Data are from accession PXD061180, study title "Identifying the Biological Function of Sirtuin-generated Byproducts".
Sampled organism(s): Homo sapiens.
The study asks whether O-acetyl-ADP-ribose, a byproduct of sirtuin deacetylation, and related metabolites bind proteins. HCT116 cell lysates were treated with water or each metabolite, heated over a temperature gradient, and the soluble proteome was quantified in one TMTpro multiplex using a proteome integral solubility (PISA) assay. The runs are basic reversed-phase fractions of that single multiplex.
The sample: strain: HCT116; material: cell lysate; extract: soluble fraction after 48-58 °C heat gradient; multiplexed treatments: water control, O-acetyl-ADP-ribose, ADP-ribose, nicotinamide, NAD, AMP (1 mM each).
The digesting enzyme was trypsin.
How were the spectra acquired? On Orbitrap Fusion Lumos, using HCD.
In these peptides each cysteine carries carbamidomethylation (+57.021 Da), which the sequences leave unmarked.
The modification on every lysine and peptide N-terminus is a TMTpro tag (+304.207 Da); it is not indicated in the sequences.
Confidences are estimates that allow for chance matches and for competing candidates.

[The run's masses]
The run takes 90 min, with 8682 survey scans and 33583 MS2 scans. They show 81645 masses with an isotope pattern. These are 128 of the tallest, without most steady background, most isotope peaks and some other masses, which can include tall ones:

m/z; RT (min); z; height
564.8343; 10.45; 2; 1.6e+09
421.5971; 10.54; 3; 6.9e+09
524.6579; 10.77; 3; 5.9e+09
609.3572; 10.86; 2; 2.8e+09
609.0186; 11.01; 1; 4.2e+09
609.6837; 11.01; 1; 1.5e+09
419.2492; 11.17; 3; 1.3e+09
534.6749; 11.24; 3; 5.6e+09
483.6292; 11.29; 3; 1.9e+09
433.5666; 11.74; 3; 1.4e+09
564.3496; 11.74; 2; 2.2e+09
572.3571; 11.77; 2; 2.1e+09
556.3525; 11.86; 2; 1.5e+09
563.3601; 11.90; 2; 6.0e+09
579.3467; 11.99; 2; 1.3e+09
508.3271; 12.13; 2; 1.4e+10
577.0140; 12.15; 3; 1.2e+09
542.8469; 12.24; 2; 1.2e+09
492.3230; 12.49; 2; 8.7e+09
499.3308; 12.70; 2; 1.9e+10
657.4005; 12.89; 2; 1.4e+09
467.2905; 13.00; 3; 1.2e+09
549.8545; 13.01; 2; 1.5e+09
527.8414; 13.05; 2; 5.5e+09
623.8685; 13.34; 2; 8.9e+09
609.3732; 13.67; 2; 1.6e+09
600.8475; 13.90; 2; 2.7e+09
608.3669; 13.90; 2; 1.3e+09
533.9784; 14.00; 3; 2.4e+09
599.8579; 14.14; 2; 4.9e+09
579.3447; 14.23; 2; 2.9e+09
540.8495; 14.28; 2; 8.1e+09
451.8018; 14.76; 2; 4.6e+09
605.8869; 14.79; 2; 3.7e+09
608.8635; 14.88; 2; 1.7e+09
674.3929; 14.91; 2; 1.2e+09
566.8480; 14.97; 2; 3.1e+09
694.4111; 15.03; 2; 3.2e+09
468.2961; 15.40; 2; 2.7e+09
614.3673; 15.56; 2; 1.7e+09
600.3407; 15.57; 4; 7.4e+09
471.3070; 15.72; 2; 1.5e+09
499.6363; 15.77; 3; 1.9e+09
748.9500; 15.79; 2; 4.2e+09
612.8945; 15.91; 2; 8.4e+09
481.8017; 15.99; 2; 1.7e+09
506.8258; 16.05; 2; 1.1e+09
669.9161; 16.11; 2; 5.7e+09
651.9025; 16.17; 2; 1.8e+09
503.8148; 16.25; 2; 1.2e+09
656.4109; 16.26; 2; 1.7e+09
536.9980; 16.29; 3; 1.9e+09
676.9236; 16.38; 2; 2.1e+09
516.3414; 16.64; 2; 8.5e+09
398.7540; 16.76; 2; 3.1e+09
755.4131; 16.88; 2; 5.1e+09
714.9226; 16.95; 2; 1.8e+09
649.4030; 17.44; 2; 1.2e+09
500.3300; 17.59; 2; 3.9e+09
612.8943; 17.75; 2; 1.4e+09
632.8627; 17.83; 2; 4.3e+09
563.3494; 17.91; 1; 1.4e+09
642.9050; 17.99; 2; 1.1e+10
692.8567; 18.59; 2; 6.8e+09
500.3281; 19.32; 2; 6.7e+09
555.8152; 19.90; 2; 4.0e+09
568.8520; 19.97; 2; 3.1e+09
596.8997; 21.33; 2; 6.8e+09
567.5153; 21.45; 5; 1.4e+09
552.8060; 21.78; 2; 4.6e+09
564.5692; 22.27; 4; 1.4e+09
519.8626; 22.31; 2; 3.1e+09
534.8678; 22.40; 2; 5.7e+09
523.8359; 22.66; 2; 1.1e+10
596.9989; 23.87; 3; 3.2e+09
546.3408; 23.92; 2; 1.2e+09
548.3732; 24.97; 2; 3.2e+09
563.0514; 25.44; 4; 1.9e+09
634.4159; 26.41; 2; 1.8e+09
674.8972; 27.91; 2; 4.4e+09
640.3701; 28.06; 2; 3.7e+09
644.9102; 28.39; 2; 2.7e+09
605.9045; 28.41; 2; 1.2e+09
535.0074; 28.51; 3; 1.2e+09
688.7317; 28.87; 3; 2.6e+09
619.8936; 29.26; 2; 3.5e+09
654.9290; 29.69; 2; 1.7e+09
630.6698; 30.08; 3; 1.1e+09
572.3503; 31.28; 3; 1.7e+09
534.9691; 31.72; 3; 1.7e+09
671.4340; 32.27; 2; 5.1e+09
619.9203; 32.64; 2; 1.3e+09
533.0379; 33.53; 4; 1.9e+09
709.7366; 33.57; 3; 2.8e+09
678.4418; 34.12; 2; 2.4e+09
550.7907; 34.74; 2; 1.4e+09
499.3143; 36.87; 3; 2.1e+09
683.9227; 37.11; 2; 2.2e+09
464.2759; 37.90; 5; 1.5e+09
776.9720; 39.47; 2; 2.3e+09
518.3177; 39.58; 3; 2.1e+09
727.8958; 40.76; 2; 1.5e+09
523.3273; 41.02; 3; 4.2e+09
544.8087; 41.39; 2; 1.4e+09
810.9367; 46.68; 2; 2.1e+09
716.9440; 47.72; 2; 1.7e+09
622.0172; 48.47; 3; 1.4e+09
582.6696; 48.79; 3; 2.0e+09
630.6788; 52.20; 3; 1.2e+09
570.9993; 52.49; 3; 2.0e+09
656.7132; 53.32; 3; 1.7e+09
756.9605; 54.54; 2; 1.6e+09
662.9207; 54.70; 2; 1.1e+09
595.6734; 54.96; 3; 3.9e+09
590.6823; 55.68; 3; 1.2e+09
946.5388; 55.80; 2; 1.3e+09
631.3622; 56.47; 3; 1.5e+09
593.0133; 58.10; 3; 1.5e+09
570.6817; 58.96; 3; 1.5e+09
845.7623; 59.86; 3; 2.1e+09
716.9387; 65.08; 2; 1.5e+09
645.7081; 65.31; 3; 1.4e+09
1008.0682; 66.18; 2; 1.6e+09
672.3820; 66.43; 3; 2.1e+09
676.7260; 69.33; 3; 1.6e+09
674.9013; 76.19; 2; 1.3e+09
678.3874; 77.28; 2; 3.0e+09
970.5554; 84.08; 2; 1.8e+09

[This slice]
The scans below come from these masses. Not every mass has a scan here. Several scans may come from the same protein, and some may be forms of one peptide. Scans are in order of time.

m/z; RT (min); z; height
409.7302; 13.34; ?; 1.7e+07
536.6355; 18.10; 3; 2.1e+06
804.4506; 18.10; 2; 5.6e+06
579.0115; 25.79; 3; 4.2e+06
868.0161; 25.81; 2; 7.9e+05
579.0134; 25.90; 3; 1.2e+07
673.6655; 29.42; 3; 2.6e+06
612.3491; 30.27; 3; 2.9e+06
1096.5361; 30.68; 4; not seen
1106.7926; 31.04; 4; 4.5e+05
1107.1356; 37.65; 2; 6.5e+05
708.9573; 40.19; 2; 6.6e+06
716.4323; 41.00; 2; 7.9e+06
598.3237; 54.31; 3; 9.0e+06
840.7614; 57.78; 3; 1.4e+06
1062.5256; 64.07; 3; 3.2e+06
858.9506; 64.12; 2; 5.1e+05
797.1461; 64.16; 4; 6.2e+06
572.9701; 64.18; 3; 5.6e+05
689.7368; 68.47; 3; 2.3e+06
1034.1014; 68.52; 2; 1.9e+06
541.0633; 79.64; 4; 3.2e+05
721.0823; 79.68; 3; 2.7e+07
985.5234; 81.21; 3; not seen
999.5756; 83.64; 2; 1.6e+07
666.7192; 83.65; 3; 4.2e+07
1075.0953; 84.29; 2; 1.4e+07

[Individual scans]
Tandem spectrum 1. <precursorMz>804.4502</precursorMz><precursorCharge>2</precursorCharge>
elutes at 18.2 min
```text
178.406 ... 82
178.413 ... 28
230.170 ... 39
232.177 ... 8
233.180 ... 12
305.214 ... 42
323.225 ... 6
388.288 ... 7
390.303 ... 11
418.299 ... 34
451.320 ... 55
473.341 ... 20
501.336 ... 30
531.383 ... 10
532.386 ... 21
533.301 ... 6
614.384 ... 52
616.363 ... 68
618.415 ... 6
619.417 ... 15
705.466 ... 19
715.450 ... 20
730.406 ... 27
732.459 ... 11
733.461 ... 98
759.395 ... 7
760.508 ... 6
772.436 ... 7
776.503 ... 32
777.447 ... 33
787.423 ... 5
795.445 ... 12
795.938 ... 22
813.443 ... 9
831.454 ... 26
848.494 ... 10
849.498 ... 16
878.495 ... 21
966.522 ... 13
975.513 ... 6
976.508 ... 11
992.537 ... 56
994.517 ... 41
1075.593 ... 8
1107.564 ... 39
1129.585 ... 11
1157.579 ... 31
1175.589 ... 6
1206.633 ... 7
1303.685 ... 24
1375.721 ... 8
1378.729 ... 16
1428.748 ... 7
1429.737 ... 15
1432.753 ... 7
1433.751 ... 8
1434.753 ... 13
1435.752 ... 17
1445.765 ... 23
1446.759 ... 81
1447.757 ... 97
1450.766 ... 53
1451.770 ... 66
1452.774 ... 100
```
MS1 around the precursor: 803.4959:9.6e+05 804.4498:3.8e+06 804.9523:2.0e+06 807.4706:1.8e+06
Best candidate: PVDNTYYK
Estimated confidence: almost certain
Could also be: none close
Annotation: 305.214 intact tag, 451.320 y(1), 473.341 a(2), 501.336 b(2), 614.384 y(2), 616.363 b(3), 730.406 b(4), 777.447 y(3), 795.445 precursor-H2O^2, 795.938 precursor-NH3^2, 813.443 b(5)-H2O, 831.454 b(5), 878.495 y(4), 966.522 a(6), 975.513 y(5)-NH3, 976.508 b(6)-H2O, 992.537 y(5), 994.517 b(6), 1107.564 y(6), 1129.585 a(7), 1157.579 b(7), 1206.633 y(7)

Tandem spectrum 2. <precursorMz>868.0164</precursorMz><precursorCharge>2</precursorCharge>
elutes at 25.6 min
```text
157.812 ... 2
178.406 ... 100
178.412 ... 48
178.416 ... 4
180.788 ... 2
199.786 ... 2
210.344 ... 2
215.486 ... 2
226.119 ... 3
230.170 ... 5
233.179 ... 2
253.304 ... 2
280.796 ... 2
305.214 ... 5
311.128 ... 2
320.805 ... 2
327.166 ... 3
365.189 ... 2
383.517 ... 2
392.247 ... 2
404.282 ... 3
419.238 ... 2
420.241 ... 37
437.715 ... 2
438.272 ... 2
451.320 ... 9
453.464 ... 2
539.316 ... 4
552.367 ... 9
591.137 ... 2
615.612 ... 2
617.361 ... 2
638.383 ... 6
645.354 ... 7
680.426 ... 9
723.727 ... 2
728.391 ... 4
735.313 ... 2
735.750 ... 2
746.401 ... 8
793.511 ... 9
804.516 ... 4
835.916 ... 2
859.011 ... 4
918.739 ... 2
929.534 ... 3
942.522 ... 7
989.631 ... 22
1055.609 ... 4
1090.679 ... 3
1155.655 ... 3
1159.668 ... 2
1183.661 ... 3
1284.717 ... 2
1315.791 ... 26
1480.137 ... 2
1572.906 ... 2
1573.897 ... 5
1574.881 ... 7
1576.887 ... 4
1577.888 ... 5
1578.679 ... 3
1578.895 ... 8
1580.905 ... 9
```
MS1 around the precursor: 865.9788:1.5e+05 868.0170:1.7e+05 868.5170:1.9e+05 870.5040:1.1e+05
Best candidate: DPQTPVLQTK
Estimated confidence: almost certain
Could also be: none close
Annotation: 305.214 intact tag, 327.166 internal PQT, 392.247 a(1), 420.241 b(1), 438.272 internal PVLQ, 451.320 y(1), 539.316 internal PVLQT, 552.367 y(2), 617.361 a(3), 645.354 b(3), 680.426 y(3), 728.391 b(4)-H2O, 746.401 b(4), 793.511 y(4), 859.011 precursor-H2O^2, 942.522 b(6), 989.631 y(6), 1055.609 b(7), 1090.679 y(7), 1183.661 b(8), 1284.717 b(9), 1315.791 y(9)

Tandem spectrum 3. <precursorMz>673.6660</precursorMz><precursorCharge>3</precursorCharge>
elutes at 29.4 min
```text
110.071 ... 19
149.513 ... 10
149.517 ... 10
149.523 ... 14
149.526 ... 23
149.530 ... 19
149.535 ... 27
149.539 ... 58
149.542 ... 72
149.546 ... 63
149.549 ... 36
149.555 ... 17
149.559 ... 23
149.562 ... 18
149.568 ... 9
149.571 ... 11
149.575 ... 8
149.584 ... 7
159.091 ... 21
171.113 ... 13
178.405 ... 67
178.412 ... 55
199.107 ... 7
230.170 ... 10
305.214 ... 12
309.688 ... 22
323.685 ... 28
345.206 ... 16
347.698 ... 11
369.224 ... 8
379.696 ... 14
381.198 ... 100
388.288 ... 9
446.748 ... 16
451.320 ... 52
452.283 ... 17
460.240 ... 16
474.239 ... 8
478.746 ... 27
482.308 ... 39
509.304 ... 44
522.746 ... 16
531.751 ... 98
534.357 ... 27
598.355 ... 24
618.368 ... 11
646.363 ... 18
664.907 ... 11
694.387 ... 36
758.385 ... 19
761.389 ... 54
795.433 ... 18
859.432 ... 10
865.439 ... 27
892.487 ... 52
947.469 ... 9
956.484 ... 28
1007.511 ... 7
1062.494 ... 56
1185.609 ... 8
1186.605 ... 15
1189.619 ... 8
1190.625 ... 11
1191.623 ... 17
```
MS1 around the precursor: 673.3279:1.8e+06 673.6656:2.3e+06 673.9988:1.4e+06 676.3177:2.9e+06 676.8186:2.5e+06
Best candidate: FGHDWDPTCM(ox)K via the M+1 peak
Estimated confidence: almost certain
Could also be: none close
Annotation: 110.071 immonium H, 159.091 immonium W, 171.113 internal PT-CO, 199.107 internal PT, 305.214 intact tag, 323.685 b(3)^2, 347.698 y(3)-CH4SO^2, 379.696 y(3)^2, 381.198 b(4)^2, 446.748 y(5)-CH4SO^2, 451.320 y(1), 452.283 b(1), 474.239 b(5)^2, 478.746 y(5)^2, 509.304 b(2), 522.746 b(6)-H2O^2, 531.751 b(6)^2, 534.357 y(2)-CH4SO, 598.355 y(2), 618.368 a(3), 646.363 b(3), 694.387 y(3)-CH4SO, 758.385 y(3), 761.389 b(4), 795.433 y(4)-CH4SO, 859.432 y(4), 892.487 y(5)-CH4SO, 947.469 b(5), 956.484 y(5), 1007.511 y(6)-CH4SO, 1062.494 b(6)

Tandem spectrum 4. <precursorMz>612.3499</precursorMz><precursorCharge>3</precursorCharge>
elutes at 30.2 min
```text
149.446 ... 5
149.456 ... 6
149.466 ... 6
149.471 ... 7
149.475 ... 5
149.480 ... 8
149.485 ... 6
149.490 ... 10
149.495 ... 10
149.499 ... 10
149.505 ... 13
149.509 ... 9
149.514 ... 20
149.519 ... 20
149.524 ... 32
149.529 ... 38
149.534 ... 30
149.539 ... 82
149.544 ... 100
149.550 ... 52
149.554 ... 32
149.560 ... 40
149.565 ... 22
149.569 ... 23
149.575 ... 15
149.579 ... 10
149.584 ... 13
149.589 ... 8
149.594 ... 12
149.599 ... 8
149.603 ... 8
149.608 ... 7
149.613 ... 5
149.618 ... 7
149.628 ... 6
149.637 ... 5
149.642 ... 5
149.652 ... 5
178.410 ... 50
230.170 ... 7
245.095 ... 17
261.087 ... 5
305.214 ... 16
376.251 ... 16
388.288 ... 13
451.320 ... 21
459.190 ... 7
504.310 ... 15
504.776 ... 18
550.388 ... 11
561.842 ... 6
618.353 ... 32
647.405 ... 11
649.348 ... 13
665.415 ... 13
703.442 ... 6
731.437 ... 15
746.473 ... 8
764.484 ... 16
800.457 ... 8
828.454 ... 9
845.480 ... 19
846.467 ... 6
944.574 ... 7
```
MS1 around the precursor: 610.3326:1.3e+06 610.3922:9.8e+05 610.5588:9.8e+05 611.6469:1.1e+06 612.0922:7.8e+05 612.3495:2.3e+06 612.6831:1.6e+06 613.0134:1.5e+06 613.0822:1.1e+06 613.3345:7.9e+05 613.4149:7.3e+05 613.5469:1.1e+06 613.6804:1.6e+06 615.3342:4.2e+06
Best candidate: unassigned

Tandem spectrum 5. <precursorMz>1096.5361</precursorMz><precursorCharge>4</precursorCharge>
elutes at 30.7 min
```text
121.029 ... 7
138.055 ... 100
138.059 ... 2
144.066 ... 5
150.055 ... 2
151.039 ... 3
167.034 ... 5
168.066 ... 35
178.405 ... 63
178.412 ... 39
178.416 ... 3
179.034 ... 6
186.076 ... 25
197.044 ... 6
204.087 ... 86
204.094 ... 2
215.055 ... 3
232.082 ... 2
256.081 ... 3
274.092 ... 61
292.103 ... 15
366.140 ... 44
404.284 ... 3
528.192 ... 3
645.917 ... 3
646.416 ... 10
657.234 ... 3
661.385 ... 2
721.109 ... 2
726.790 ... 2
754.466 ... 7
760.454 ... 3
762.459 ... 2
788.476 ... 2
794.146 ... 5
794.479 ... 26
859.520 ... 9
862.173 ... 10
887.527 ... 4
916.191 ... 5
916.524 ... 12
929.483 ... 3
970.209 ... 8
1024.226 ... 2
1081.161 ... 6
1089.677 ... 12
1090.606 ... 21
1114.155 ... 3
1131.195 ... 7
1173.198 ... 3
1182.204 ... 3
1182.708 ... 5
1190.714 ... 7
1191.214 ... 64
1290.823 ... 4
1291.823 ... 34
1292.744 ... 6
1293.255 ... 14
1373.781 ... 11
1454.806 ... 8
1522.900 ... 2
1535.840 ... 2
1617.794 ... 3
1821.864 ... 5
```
Best candidate: VEQVVKPPQN(HexNAc4Hex5NeuAc2)K
Estimated confidence: highly likely
Could also be: none close
Annotation: 138.055 HexNAc fragment, 144.066 HexNAc fragment, 168.066 HexNAc-2H2O, 186.076 HexNAc-H2O, 204.087 HexNAc, 274.092 NeuAc-H2O, 292.103 NeuAc, 366.140 HexHexNAc, 404.284 b(1), 528.192 Hex2HexNAc, 646.416 b(6)^2, 657.234 HexHexNAcNeuAc, 661.385 b(3), 726.790 Y0^3, 760.454 b(4), 794.479 Y1^3, 859.520 b(5), 862.173 Y2^3, 887.527 y(5), 916.191 Y3^3, 916.524 Y3^3 isotope, 970.209 Y4^3, 1024.226 Y5^3, 1089.677 Y0^2, 1191.214 Y1^2, 1291.823 b(6), 1292.744 Y2^2, 1293.255 Y2^2 isotope, 1373.781 Y3^2, 1454.806 Y4^2, 1535.840 Y5^2

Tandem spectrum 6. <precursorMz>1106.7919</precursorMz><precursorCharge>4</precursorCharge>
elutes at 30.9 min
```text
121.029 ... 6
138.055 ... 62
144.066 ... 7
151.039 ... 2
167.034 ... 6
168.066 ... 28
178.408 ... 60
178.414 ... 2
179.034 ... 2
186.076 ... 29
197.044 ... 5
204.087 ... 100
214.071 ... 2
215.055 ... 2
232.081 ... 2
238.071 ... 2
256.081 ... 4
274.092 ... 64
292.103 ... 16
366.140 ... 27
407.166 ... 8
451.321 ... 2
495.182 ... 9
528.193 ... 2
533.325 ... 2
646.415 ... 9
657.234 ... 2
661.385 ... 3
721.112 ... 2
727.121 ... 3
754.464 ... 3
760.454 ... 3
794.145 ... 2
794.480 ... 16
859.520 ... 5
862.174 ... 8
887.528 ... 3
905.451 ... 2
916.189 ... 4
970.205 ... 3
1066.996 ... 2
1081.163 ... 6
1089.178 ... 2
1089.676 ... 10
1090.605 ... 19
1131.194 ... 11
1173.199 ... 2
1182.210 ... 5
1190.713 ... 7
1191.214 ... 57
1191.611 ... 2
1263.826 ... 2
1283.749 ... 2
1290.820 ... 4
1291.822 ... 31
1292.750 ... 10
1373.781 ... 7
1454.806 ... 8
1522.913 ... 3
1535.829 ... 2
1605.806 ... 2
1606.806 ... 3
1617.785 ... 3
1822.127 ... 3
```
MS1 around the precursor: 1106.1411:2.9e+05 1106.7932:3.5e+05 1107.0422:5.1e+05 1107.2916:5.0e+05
Best candidate: VEQVVKPPQN(HexNAc5Hex4NeuAc2)K
Estimated confidence: highly likely
Could also be: none close
Annotation: 138.055 HexNAc fragment, 144.066 HexNAc fragment, 168.066 HexNAc-2H2O, 186.076 HexNAc-H2O, 204.087 HexNAc, 274.092 NeuAc-H2O, 292.103 NeuAc, 366.140 HexHexNAc, 451.321 y(1), 528.193 Hex2HexNAc, 533.325 b(2), 646.415 b(6)^2, 657.234 HexHexNAcNeuAc, 661.385 b(3), 760.454 b(4), 794.480 Y1^3, 859.520 b(5), 862.174 Y2^3, 887.528 y(5), 916.189 Y3^3, 970.205 Y4^3, 1089.676 Y0^2, 1191.214 Y1^2, 1263.826 a(6), 1291.822 b(6), 1292.750 Y2^2, 1373.781 Y3^2, 1454.806 Y4^2, 1535.829 Y5^2

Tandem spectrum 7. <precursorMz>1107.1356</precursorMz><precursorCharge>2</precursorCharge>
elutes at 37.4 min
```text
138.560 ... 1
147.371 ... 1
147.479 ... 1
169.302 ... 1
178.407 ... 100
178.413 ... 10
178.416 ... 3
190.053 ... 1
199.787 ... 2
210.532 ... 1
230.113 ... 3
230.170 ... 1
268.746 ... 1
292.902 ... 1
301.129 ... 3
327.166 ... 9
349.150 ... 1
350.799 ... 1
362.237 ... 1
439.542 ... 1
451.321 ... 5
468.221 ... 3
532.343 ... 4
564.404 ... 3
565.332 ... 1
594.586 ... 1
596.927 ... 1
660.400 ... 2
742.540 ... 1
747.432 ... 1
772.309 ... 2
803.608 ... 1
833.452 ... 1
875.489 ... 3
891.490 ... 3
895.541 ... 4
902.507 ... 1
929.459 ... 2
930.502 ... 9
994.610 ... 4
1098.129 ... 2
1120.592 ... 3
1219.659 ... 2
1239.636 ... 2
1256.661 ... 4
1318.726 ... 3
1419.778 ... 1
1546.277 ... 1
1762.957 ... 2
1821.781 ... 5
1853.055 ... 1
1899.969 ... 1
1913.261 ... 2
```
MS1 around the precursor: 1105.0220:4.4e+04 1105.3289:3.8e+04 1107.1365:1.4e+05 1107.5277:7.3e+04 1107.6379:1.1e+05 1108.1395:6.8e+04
Best candidate: GGLQSQSGTVVTTEIK
Estimated confidence: almost certain
Could also be: none close
Annotation: 362.237 b(1), 451.321 y(1), 532.343 b(3), 564.404 y(2), 660.400 b(4), 747.432 b(5), 875.489 b(6), 895.541 y(5), 994.610 y(6), 1098.129 precursor-H2O^2, 1120.592 b(9), 1219.659 b(10), 1318.726 b(11), 1419.778 b(12), 1762.957 b(15)

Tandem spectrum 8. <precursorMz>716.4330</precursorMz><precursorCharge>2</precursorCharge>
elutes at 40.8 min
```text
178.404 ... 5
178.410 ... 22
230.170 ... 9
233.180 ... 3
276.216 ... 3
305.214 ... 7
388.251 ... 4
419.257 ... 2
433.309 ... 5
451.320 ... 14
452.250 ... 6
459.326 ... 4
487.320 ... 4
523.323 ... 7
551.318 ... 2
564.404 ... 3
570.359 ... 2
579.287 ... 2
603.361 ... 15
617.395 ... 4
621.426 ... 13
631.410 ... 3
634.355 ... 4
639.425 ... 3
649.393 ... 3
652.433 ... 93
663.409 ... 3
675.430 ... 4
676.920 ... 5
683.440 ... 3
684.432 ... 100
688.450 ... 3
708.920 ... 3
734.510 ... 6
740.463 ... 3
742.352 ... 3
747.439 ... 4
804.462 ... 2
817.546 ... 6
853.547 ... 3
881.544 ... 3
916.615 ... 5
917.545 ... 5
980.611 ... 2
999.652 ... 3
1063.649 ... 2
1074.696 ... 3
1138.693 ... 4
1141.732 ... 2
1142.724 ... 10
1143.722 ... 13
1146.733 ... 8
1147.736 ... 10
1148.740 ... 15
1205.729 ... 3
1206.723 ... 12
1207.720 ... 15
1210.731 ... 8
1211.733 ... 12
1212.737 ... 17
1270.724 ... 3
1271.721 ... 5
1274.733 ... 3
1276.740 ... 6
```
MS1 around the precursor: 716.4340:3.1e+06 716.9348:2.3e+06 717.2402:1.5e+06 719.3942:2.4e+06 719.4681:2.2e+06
Best candidate: M(ox)VM(ox)LGLK
Estimated confidence: highly likely
Could also be: none close
Annotation: 305.214 intact tag, 433.309 y(1)-H2O, 451.320 y(1), 452.250 b(1), 487.320 b(2)-CH4SO, 523.323 a(2), 551.318 b(2), 564.404 y(2), 621.426 y(3), 634.355 b(3)-CH4SO, 684.432 precursor-CH4SO^2, 734.510 y(4), 747.439 b(4)-CH4SO, 804.462 b(5)-CH4SO, 817.546 y(5)-CH4SO, 881.544 y(5), 916.615 y(6)-CH4SO, 917.545 b(6)-CH4SO, 980.611 y(6)

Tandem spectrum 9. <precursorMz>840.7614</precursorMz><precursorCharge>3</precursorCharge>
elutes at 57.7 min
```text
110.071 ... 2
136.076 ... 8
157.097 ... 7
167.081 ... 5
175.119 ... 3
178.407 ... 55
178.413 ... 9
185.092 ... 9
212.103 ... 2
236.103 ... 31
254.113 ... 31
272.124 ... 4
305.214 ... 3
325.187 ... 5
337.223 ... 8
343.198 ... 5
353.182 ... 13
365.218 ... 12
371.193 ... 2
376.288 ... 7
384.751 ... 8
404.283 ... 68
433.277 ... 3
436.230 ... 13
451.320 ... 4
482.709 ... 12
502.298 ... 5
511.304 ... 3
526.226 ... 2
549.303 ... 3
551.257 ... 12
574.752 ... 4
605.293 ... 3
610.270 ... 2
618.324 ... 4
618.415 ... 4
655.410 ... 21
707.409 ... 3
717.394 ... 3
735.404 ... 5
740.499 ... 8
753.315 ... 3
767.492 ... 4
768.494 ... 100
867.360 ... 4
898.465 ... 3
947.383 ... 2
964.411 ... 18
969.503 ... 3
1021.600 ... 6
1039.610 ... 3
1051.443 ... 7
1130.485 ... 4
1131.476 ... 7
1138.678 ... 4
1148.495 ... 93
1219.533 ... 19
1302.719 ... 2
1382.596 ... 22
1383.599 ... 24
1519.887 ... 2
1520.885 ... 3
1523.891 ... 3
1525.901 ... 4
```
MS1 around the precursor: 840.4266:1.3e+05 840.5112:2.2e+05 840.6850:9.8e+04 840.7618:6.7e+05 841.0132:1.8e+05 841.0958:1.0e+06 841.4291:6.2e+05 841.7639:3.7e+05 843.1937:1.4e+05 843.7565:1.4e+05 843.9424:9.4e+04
Best candidate: VPPGLPSSVYAPSPNSDDFNR
Estimated confidence: almost certain
Could also be: none close
Annotation: 136.076 immonium Y, 157.097 internal PS-CO, 167.081 internal PS-H2O, 175.119 y(1), 185.092 internal PS, 212.103 internal PN, 254.113 internal PSS-H2O, 272.124 internal PSS, 305.214 intact tag, 353.182 internal APSP, 365.218 internal PPGL, 371.193 internal PSSV, 376.288 a(1), 404.283 b(1), 436.230 y(3), 482.709 y(8)^2, 526.226 y(9)^2, 549.303 internal PPGLPS, 551.257 y(4), 574.752 y(10)^2, 605.293 internal PSSVYA, 610.270 y(11)^2, 655.410 b(4), 740.499 a(5), 753.315 y(6), 768.494 b(5), 867.360 y(7), 947.383 y(8)-NH3, 964.411 y(8), 1021.600 b(8)-H2O, 1039.610 b(8), 1051.443 y(9), 1130.485 y(10)-H2O, 1131.476 y(10)-NH3, 1138.678 b(9), 1148.495 y(10), 1219.533 y(11), 1382.596 y(12), 1383.599 y(12) isotope

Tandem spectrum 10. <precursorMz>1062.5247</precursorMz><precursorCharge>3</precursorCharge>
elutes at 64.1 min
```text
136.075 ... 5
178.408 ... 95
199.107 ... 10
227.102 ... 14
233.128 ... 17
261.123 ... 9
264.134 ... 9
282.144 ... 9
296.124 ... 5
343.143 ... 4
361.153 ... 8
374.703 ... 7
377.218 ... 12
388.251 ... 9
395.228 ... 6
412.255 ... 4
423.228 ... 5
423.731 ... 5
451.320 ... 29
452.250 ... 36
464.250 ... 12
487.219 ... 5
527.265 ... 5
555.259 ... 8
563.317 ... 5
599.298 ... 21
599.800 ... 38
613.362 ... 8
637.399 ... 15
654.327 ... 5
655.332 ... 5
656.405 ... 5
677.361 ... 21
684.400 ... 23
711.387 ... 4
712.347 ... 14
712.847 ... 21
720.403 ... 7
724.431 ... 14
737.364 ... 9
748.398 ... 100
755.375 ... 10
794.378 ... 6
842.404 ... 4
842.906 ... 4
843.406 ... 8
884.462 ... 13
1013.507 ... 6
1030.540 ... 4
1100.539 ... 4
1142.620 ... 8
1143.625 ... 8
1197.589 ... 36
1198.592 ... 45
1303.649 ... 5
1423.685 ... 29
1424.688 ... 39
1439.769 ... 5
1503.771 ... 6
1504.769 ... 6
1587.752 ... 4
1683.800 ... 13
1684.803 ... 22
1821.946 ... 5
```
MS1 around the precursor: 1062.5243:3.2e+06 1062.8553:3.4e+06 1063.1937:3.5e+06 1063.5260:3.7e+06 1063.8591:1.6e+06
Best candidate: M(ox)PQAPPSLCVTPYPEPSECSWK
Estimated confidence: almost certain
Could also be: none close
Annotation: 136.075 immonium Y, 264.134 internal PPS-H2O, 282.144 internal PPS, 343.143 internal SLC-H2O, 361.153 internal SLC, 395.228 internal PPSL, 451.320 y(1), 452.250 b(1), 487.219 internal PYPE, 555.259 internal PPSLC, 599.298 y(7)^2, 613.362 b(3)-CH4SO, 637.399 y(2), 654.327 internal PPSLCV, 677.361 b(3), 684.400 b(4)-CH4SO, 712.347 y(9)^2, 712.847 y(9)^2 isotope, 720.403 a(4), 724.431 y(3), 748.398 b(4), 842.404 y(11)^2, 842.906 y(11)^2 isotope, 843.406 y(11)^2 2nd isotope, 884.462 y(4), 1013.507 y(5), 1100.539 y(6), 1142.620 b(8), 1143.625 b(8) isotope, 1197.589 y(7), 1198.592 y(7) isotope, 1423.685 y(9), 1424.688 y(9) isotope, 1683.800 y(11), 1684.803 y(11) isotope

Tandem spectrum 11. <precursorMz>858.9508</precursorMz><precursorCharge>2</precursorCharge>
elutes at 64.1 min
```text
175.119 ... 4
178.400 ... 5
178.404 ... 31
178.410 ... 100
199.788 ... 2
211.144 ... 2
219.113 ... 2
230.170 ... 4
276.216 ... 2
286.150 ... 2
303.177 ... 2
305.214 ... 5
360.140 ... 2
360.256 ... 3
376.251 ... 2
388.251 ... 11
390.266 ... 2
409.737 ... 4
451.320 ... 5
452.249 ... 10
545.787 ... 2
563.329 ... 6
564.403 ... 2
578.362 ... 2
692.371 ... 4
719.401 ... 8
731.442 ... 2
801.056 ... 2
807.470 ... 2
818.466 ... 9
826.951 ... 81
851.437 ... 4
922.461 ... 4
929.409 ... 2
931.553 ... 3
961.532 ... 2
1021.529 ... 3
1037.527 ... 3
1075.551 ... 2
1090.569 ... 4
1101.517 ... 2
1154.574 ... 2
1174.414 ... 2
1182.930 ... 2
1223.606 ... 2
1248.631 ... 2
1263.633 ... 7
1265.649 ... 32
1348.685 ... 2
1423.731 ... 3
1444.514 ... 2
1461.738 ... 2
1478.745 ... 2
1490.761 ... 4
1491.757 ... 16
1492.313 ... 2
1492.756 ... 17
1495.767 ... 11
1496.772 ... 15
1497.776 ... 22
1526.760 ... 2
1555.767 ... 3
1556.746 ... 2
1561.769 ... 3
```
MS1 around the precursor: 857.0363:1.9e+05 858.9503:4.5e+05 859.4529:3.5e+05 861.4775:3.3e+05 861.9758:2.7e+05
Best candidate: M(ox)PFVTEELFQR
Estimated confidence: highly likely
Could also be: none close
Annotation: 175.119 y(1), 286.150 y(2)-NH3, 303.177 y(2), 305.214 intact tag, 452.249 b(1), 563.329 y(4), 692.371 y(5), 731.442 b(4)-CH4SO, 826.951 precursor-CH4SO^2, 922.461 y(7), 961.532 b(6)-CH4SO, 1021.529 y(8), 1090.569 b(7)-CH4SO, 1154.574 b(7), 1248.631 y(10)-NH3, 1265.649 y(10)

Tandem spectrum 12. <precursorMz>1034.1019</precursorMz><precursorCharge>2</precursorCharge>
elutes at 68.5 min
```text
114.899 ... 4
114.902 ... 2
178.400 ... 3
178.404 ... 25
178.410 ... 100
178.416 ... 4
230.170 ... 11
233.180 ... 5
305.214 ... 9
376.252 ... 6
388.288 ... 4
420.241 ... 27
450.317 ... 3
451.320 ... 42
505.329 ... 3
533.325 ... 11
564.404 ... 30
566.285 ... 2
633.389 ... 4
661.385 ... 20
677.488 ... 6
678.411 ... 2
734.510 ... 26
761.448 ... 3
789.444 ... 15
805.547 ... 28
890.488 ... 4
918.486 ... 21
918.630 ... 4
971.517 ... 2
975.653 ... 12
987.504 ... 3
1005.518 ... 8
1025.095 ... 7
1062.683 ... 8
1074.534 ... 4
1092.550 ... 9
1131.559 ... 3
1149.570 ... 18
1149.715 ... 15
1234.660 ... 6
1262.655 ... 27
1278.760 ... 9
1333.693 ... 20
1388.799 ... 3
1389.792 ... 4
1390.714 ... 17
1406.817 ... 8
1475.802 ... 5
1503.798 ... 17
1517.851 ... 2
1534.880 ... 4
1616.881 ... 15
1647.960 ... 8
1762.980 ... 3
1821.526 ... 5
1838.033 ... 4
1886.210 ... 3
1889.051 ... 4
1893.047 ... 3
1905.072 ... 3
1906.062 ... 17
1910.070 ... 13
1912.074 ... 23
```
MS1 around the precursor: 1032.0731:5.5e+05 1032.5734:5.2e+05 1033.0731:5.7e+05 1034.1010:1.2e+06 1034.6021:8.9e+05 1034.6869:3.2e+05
Best candidate: DLQQESSGIAGILK
Estimated confidence: almost certain
Could also be: none close
Annotation: 305.214 intact tag, 420.241 b(1), 451.320 y(1), 505.329 a(2), 533.325 b(2), 564.404 y(2), 633.389 a(3), 661.385 b(3), 677.488 y(3), 734.510 y(4), 761.448 a(4), 789.444 b(4), 805.547 y(5), 890.488 a(5), 918.486 b(5), 918.630 y(6), 975.653 y(7), 987.504 b(6)-H2O, 1005.518 b(6), 1025.095 precursor-H2O^2, 1062.683 y(8), 1074.534 b(7)-H2O, 1092.550 b(7), 1131.559 b(8)-H2O, 1149.570 b(8), 1149.715 y(9), 1234.660 a(9), 1262.655 b(9), 1278.760 y(10), 1333.693 b(10), 1388.799 y(11)-H2O, 1389.792 y(11)-NH3, 1390.714 b(11), 1406.817 y(11), 1475.802 a(12), 1503.798 b(12), 1517.851 y(12)-NH3, 1534.880 y(12), 1616.881 b(13), 1647.960 y(13)

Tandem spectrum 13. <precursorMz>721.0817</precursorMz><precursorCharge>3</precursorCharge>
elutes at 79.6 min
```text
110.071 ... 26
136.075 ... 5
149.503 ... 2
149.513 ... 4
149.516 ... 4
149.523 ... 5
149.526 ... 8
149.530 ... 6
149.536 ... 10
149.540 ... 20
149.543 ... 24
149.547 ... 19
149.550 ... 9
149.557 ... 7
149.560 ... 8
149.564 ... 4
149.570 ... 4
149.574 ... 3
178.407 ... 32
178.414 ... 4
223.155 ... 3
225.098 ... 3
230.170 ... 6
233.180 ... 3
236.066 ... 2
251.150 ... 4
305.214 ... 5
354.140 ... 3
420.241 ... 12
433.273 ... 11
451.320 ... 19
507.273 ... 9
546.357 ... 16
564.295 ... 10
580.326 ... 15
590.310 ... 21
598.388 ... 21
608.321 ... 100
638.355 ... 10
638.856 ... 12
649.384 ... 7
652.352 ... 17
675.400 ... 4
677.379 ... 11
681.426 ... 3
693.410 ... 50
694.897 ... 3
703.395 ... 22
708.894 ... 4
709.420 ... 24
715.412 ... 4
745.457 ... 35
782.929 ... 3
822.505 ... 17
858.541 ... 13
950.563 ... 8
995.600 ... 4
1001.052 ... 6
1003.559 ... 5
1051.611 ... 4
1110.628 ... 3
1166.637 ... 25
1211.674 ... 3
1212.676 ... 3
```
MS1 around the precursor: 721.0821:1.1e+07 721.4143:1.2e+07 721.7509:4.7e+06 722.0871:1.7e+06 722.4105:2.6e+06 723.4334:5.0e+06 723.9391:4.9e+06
Best candidate: QLYIQTDHLFFK
Estimated confidence: almost certain
Could also be: none close
Annotation: 110.071 immonium H, 136.075 immonium Y, 305.214 intact tag, 354.140 internal TDH, 433.273 b(1), 451.320 y(1), 546.357 b(2), 598.388 y(2), 652.352 b(8)^2, 681.426 a(3), 708.894 b(9)^2, 709.420 b(3), 715.412 precursor-NH3^3, 745.457 y(3), 822.505 b(4), 858.541 y(4), 950.563 b(5), 995.600 y(5), 1051.611 b(6), 1110.628 y(6), 1166.637 b(7), 1211.674 y(7), 1212.676 y(7) isotope

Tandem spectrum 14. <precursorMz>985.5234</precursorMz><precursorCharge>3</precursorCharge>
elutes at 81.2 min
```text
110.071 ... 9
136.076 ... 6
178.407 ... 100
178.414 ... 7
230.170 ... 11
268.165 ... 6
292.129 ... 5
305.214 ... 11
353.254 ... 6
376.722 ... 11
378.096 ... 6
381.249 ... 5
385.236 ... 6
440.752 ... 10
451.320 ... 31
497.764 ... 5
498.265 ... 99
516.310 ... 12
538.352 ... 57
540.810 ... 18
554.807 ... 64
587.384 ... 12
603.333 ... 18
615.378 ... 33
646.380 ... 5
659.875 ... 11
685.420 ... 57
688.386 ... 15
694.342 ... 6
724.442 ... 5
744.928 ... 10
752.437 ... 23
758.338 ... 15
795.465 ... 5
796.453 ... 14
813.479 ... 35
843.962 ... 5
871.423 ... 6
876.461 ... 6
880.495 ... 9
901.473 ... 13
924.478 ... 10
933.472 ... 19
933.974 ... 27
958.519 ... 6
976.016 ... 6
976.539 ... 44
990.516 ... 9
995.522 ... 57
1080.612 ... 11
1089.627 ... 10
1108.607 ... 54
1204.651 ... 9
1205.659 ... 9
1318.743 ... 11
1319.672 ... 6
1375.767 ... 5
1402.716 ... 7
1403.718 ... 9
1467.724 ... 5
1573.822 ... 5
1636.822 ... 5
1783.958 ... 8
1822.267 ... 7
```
Best candidate: PGGVHQDLPLGLM(ox)DDIYQFSK
Estimated confidence: almost certain
Could also be: none close
Annotation: 110.071 immonium H, 136.076 immonium Y, 268.165 internal PLG, 292.129 internal YQ, 305.214 intact tag, 376.722 b(5)^2, 378.096 internal M(ox)DD, 381.249 internal LPLG, 440.752 b(6)^2, 451.320 y(1), 498.265 b(7)^2, 516.310 b(3), 538.352 y(2), 554.807 b(8)^2, 587.384 a(4), 603.333 b(9)^2, 615.378 b(4), 659.875 b(10)^2, 685.420 y(3), 688.386 b(11)^2, 724.442 a(5), 744.928 b(12)^2, 752.437 b(5), 795.465 y(4)-H2O, 796.453 y(4)-NH3, 813.479 y(4), 880.495 b(6), 933.472 b(15)^2, 933.974 b(15)^2 isotope, 976.539 y(5), 995.522 b(7), 1080.612 a(8), 1089.627 y(6), 1108.607 b(8), 1204.651 y(7), 1205.659 b(9), 1318.743 b(10), 1319.672 y(8), 1375.767 b(11), 1402.716 y(9)-CH4SO, 1403.718 y(9)-CH4SO isotope, 1636.822 y(11)

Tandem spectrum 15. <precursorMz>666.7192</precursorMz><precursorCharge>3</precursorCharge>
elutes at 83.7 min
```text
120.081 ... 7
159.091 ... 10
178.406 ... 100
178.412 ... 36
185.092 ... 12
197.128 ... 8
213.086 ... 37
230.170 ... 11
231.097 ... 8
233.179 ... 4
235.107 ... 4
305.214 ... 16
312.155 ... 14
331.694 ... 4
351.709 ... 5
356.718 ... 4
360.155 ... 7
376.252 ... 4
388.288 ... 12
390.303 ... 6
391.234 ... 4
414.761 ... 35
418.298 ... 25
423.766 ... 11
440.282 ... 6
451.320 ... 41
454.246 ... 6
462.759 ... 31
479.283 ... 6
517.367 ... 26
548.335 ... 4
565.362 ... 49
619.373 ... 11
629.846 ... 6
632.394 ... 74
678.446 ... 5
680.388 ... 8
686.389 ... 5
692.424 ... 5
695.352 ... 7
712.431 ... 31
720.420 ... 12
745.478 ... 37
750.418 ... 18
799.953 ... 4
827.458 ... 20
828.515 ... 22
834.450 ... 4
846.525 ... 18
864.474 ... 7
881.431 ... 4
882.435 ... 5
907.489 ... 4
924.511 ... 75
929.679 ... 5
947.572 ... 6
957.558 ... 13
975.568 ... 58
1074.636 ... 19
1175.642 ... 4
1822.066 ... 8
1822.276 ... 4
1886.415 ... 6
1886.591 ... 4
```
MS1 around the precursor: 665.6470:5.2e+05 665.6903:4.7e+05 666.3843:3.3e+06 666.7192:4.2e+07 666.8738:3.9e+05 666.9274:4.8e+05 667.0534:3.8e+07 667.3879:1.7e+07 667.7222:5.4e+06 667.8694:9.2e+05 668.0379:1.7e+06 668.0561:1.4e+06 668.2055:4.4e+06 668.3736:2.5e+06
Best candidate: LVDITEVPDFNK
Estimated confidence: almost certain
Could also be: none close
Annotation: 120.081 immonium F, 185.092 internal PD-CO, 197.128 internal VP, 213.086 internal PD, 231.097 internal TE, 305.214 intact tag, 312.155 internal VPD, 356.718 y(3)^2, 360.155 internal PDF, 390.303 a(1), 418.298 b(1), 451.320 y(1), 454.246 y(5)-NH3^2, 462.759 y(5)^2, 517.367 b(2), 548.335 y(2)-NH3, 565.362 y(2), 632.394 b(3), 712.431 y(3), 745.478 b(4), 827.458 y(4), 828.515 b(5)-H2O, 846.525 b(5), 907.489 y(5)-NH3, 924.511 y(5), 947.572 a(6), 957.558 b(6)-H2O, 975.568 b(6), 1074.636 b(7)

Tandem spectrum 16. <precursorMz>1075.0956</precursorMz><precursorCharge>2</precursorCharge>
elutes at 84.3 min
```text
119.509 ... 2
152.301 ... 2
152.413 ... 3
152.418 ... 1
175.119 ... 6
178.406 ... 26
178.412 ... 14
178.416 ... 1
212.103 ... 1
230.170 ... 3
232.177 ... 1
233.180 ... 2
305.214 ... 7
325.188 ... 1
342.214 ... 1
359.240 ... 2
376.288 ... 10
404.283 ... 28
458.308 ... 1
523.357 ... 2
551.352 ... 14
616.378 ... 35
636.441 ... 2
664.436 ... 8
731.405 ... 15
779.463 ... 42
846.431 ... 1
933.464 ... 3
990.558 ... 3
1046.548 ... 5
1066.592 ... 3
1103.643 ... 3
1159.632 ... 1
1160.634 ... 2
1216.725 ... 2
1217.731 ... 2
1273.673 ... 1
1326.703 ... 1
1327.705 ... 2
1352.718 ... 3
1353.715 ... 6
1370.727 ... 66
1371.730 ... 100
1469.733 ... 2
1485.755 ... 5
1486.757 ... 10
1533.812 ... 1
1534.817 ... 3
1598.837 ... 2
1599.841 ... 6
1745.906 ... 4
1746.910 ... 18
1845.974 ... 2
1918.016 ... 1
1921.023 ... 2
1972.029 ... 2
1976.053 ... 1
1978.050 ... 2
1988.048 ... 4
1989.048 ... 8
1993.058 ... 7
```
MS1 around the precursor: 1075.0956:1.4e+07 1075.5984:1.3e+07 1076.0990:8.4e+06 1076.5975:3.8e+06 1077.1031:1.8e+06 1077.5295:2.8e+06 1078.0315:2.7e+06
Best candidate: VFLDPNILSDDGTVALR
Estimated confidence: almost certain
Could also be: none close
Annotation: 175.119 y(1), 212.103 internal PN, 305.214 intact tag, 325.188 internal PNI, 342.214 y(3)-NH3, 359.240 y(3), 376.288 a(1), 404.283 b(1), 458.308 y(4), 523.357 a(2), 551.352 b(2), 616.378 y(6), 636.441 a(3), 664.436 b(3), 731.405 y(7), 779.463 b(4), 846.431 y(8), 933.464 y(9), 990.558 b(6), 1046.548 y(10), 1103.643 b(7), 1159.632 y(11), 1216.725 b(8), 1217.731 b(8) isotope, 1273.673 y(12), 1352.718 y(13)-H2O, 1370.727 y(13), 1371.730 y(13) isotope, 1485.755 y(14), 1533.812 b(11), 1598.837 y(15), 1745.906 y(16)

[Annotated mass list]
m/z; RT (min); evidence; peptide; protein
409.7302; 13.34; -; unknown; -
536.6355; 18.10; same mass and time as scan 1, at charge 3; PVDNTYYK; TPX2
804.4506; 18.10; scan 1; PVDNTYYK; TPX2
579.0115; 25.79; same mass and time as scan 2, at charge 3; DPQTPVLQTK; TPX2
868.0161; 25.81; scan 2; DPQTPVLQTK; TPX2
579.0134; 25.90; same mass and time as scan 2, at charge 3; DPQTPVLQTK; TPX2
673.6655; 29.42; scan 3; FGHDWDPTCM(ox)K via the M+1 peak; TXNL4A
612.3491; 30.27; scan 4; unknown; -
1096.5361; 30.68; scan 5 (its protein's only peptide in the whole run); VEQVVKPPQN(HexNAc4Hex5NeuAc2)K; AREG (rests on one peptide)
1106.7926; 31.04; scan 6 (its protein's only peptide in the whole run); VEQVVKPPQN(HexNAc5Hex4NeuAc2)K; AREG (rests on one peptide)
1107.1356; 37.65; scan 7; GGLQSQSGTVVTTEIK; TCF12
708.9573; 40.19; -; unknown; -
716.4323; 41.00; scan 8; M(ox)VM(ox)LGLK; VARS1
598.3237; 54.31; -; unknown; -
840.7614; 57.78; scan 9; VPPGLPSSVYAPSPNSDDFNR; TCF12
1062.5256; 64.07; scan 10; M(ox)PQAPPSLCVTPYPEPSECSWK; VARS1
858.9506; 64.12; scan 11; M(ox)PFVTEELFQR; VARS1
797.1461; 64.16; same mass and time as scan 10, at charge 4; M(ox)PQAPPSLCVTPYPEPSECSWK; VARS1
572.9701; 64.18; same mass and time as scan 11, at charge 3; M(ox)PFVTEELFQR; VARS1
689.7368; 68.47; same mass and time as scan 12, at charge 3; DLQQESSGIAGILK; PREP
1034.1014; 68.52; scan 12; DLQQESSGIAGILK; PREP
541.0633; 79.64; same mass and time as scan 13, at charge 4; QLYIQTDHLFFK; ADAM10
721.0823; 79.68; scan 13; QLYIQTDHLFFK; ADAM10
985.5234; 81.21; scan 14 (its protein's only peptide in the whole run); PGGVHQDLPLGLM(ox)DDIYQFSK; NDUFS2 (rests on one peptide)
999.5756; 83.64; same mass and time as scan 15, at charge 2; LVDITEVPDFNK; TXNL4A
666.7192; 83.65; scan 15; LVDITEVPDFNK; TXNL4A
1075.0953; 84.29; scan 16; VFLDPNILSDDGTVALR; PREP

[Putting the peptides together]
- Scans 1 and 2: 2 peptides of Targeting protein for Xklp2 (TPX2, Q9ULW0). These scans cover residues 76-83 and 366-375 of its 747 residues.
- Scans 3 and 15: 2 peptides of Thioredoxin-like protein 4A (TXNL4A, P83876). These scans cover residues 30-40 and 60-71 of its 142 residues.
- Scans 7 and 9: 2 peptides of Transcription factor 12 (TCF12, Q99081). These scans cover residues 186-206 and 504-519 of its 682 residues.
- Scans 8, 10 and 11: 3 peptides of Valine--tRNA ligase (VARS1, P26640). These scans cover residues 833-839, 1064-1074 and 1079-1100 of its 1264 residues.
- Scans 12 and 16: 2 peptides of Prolyl endopeptidase (PREP, P48147). These scans cover residues 112-128 and 265-278 of its 710 residues.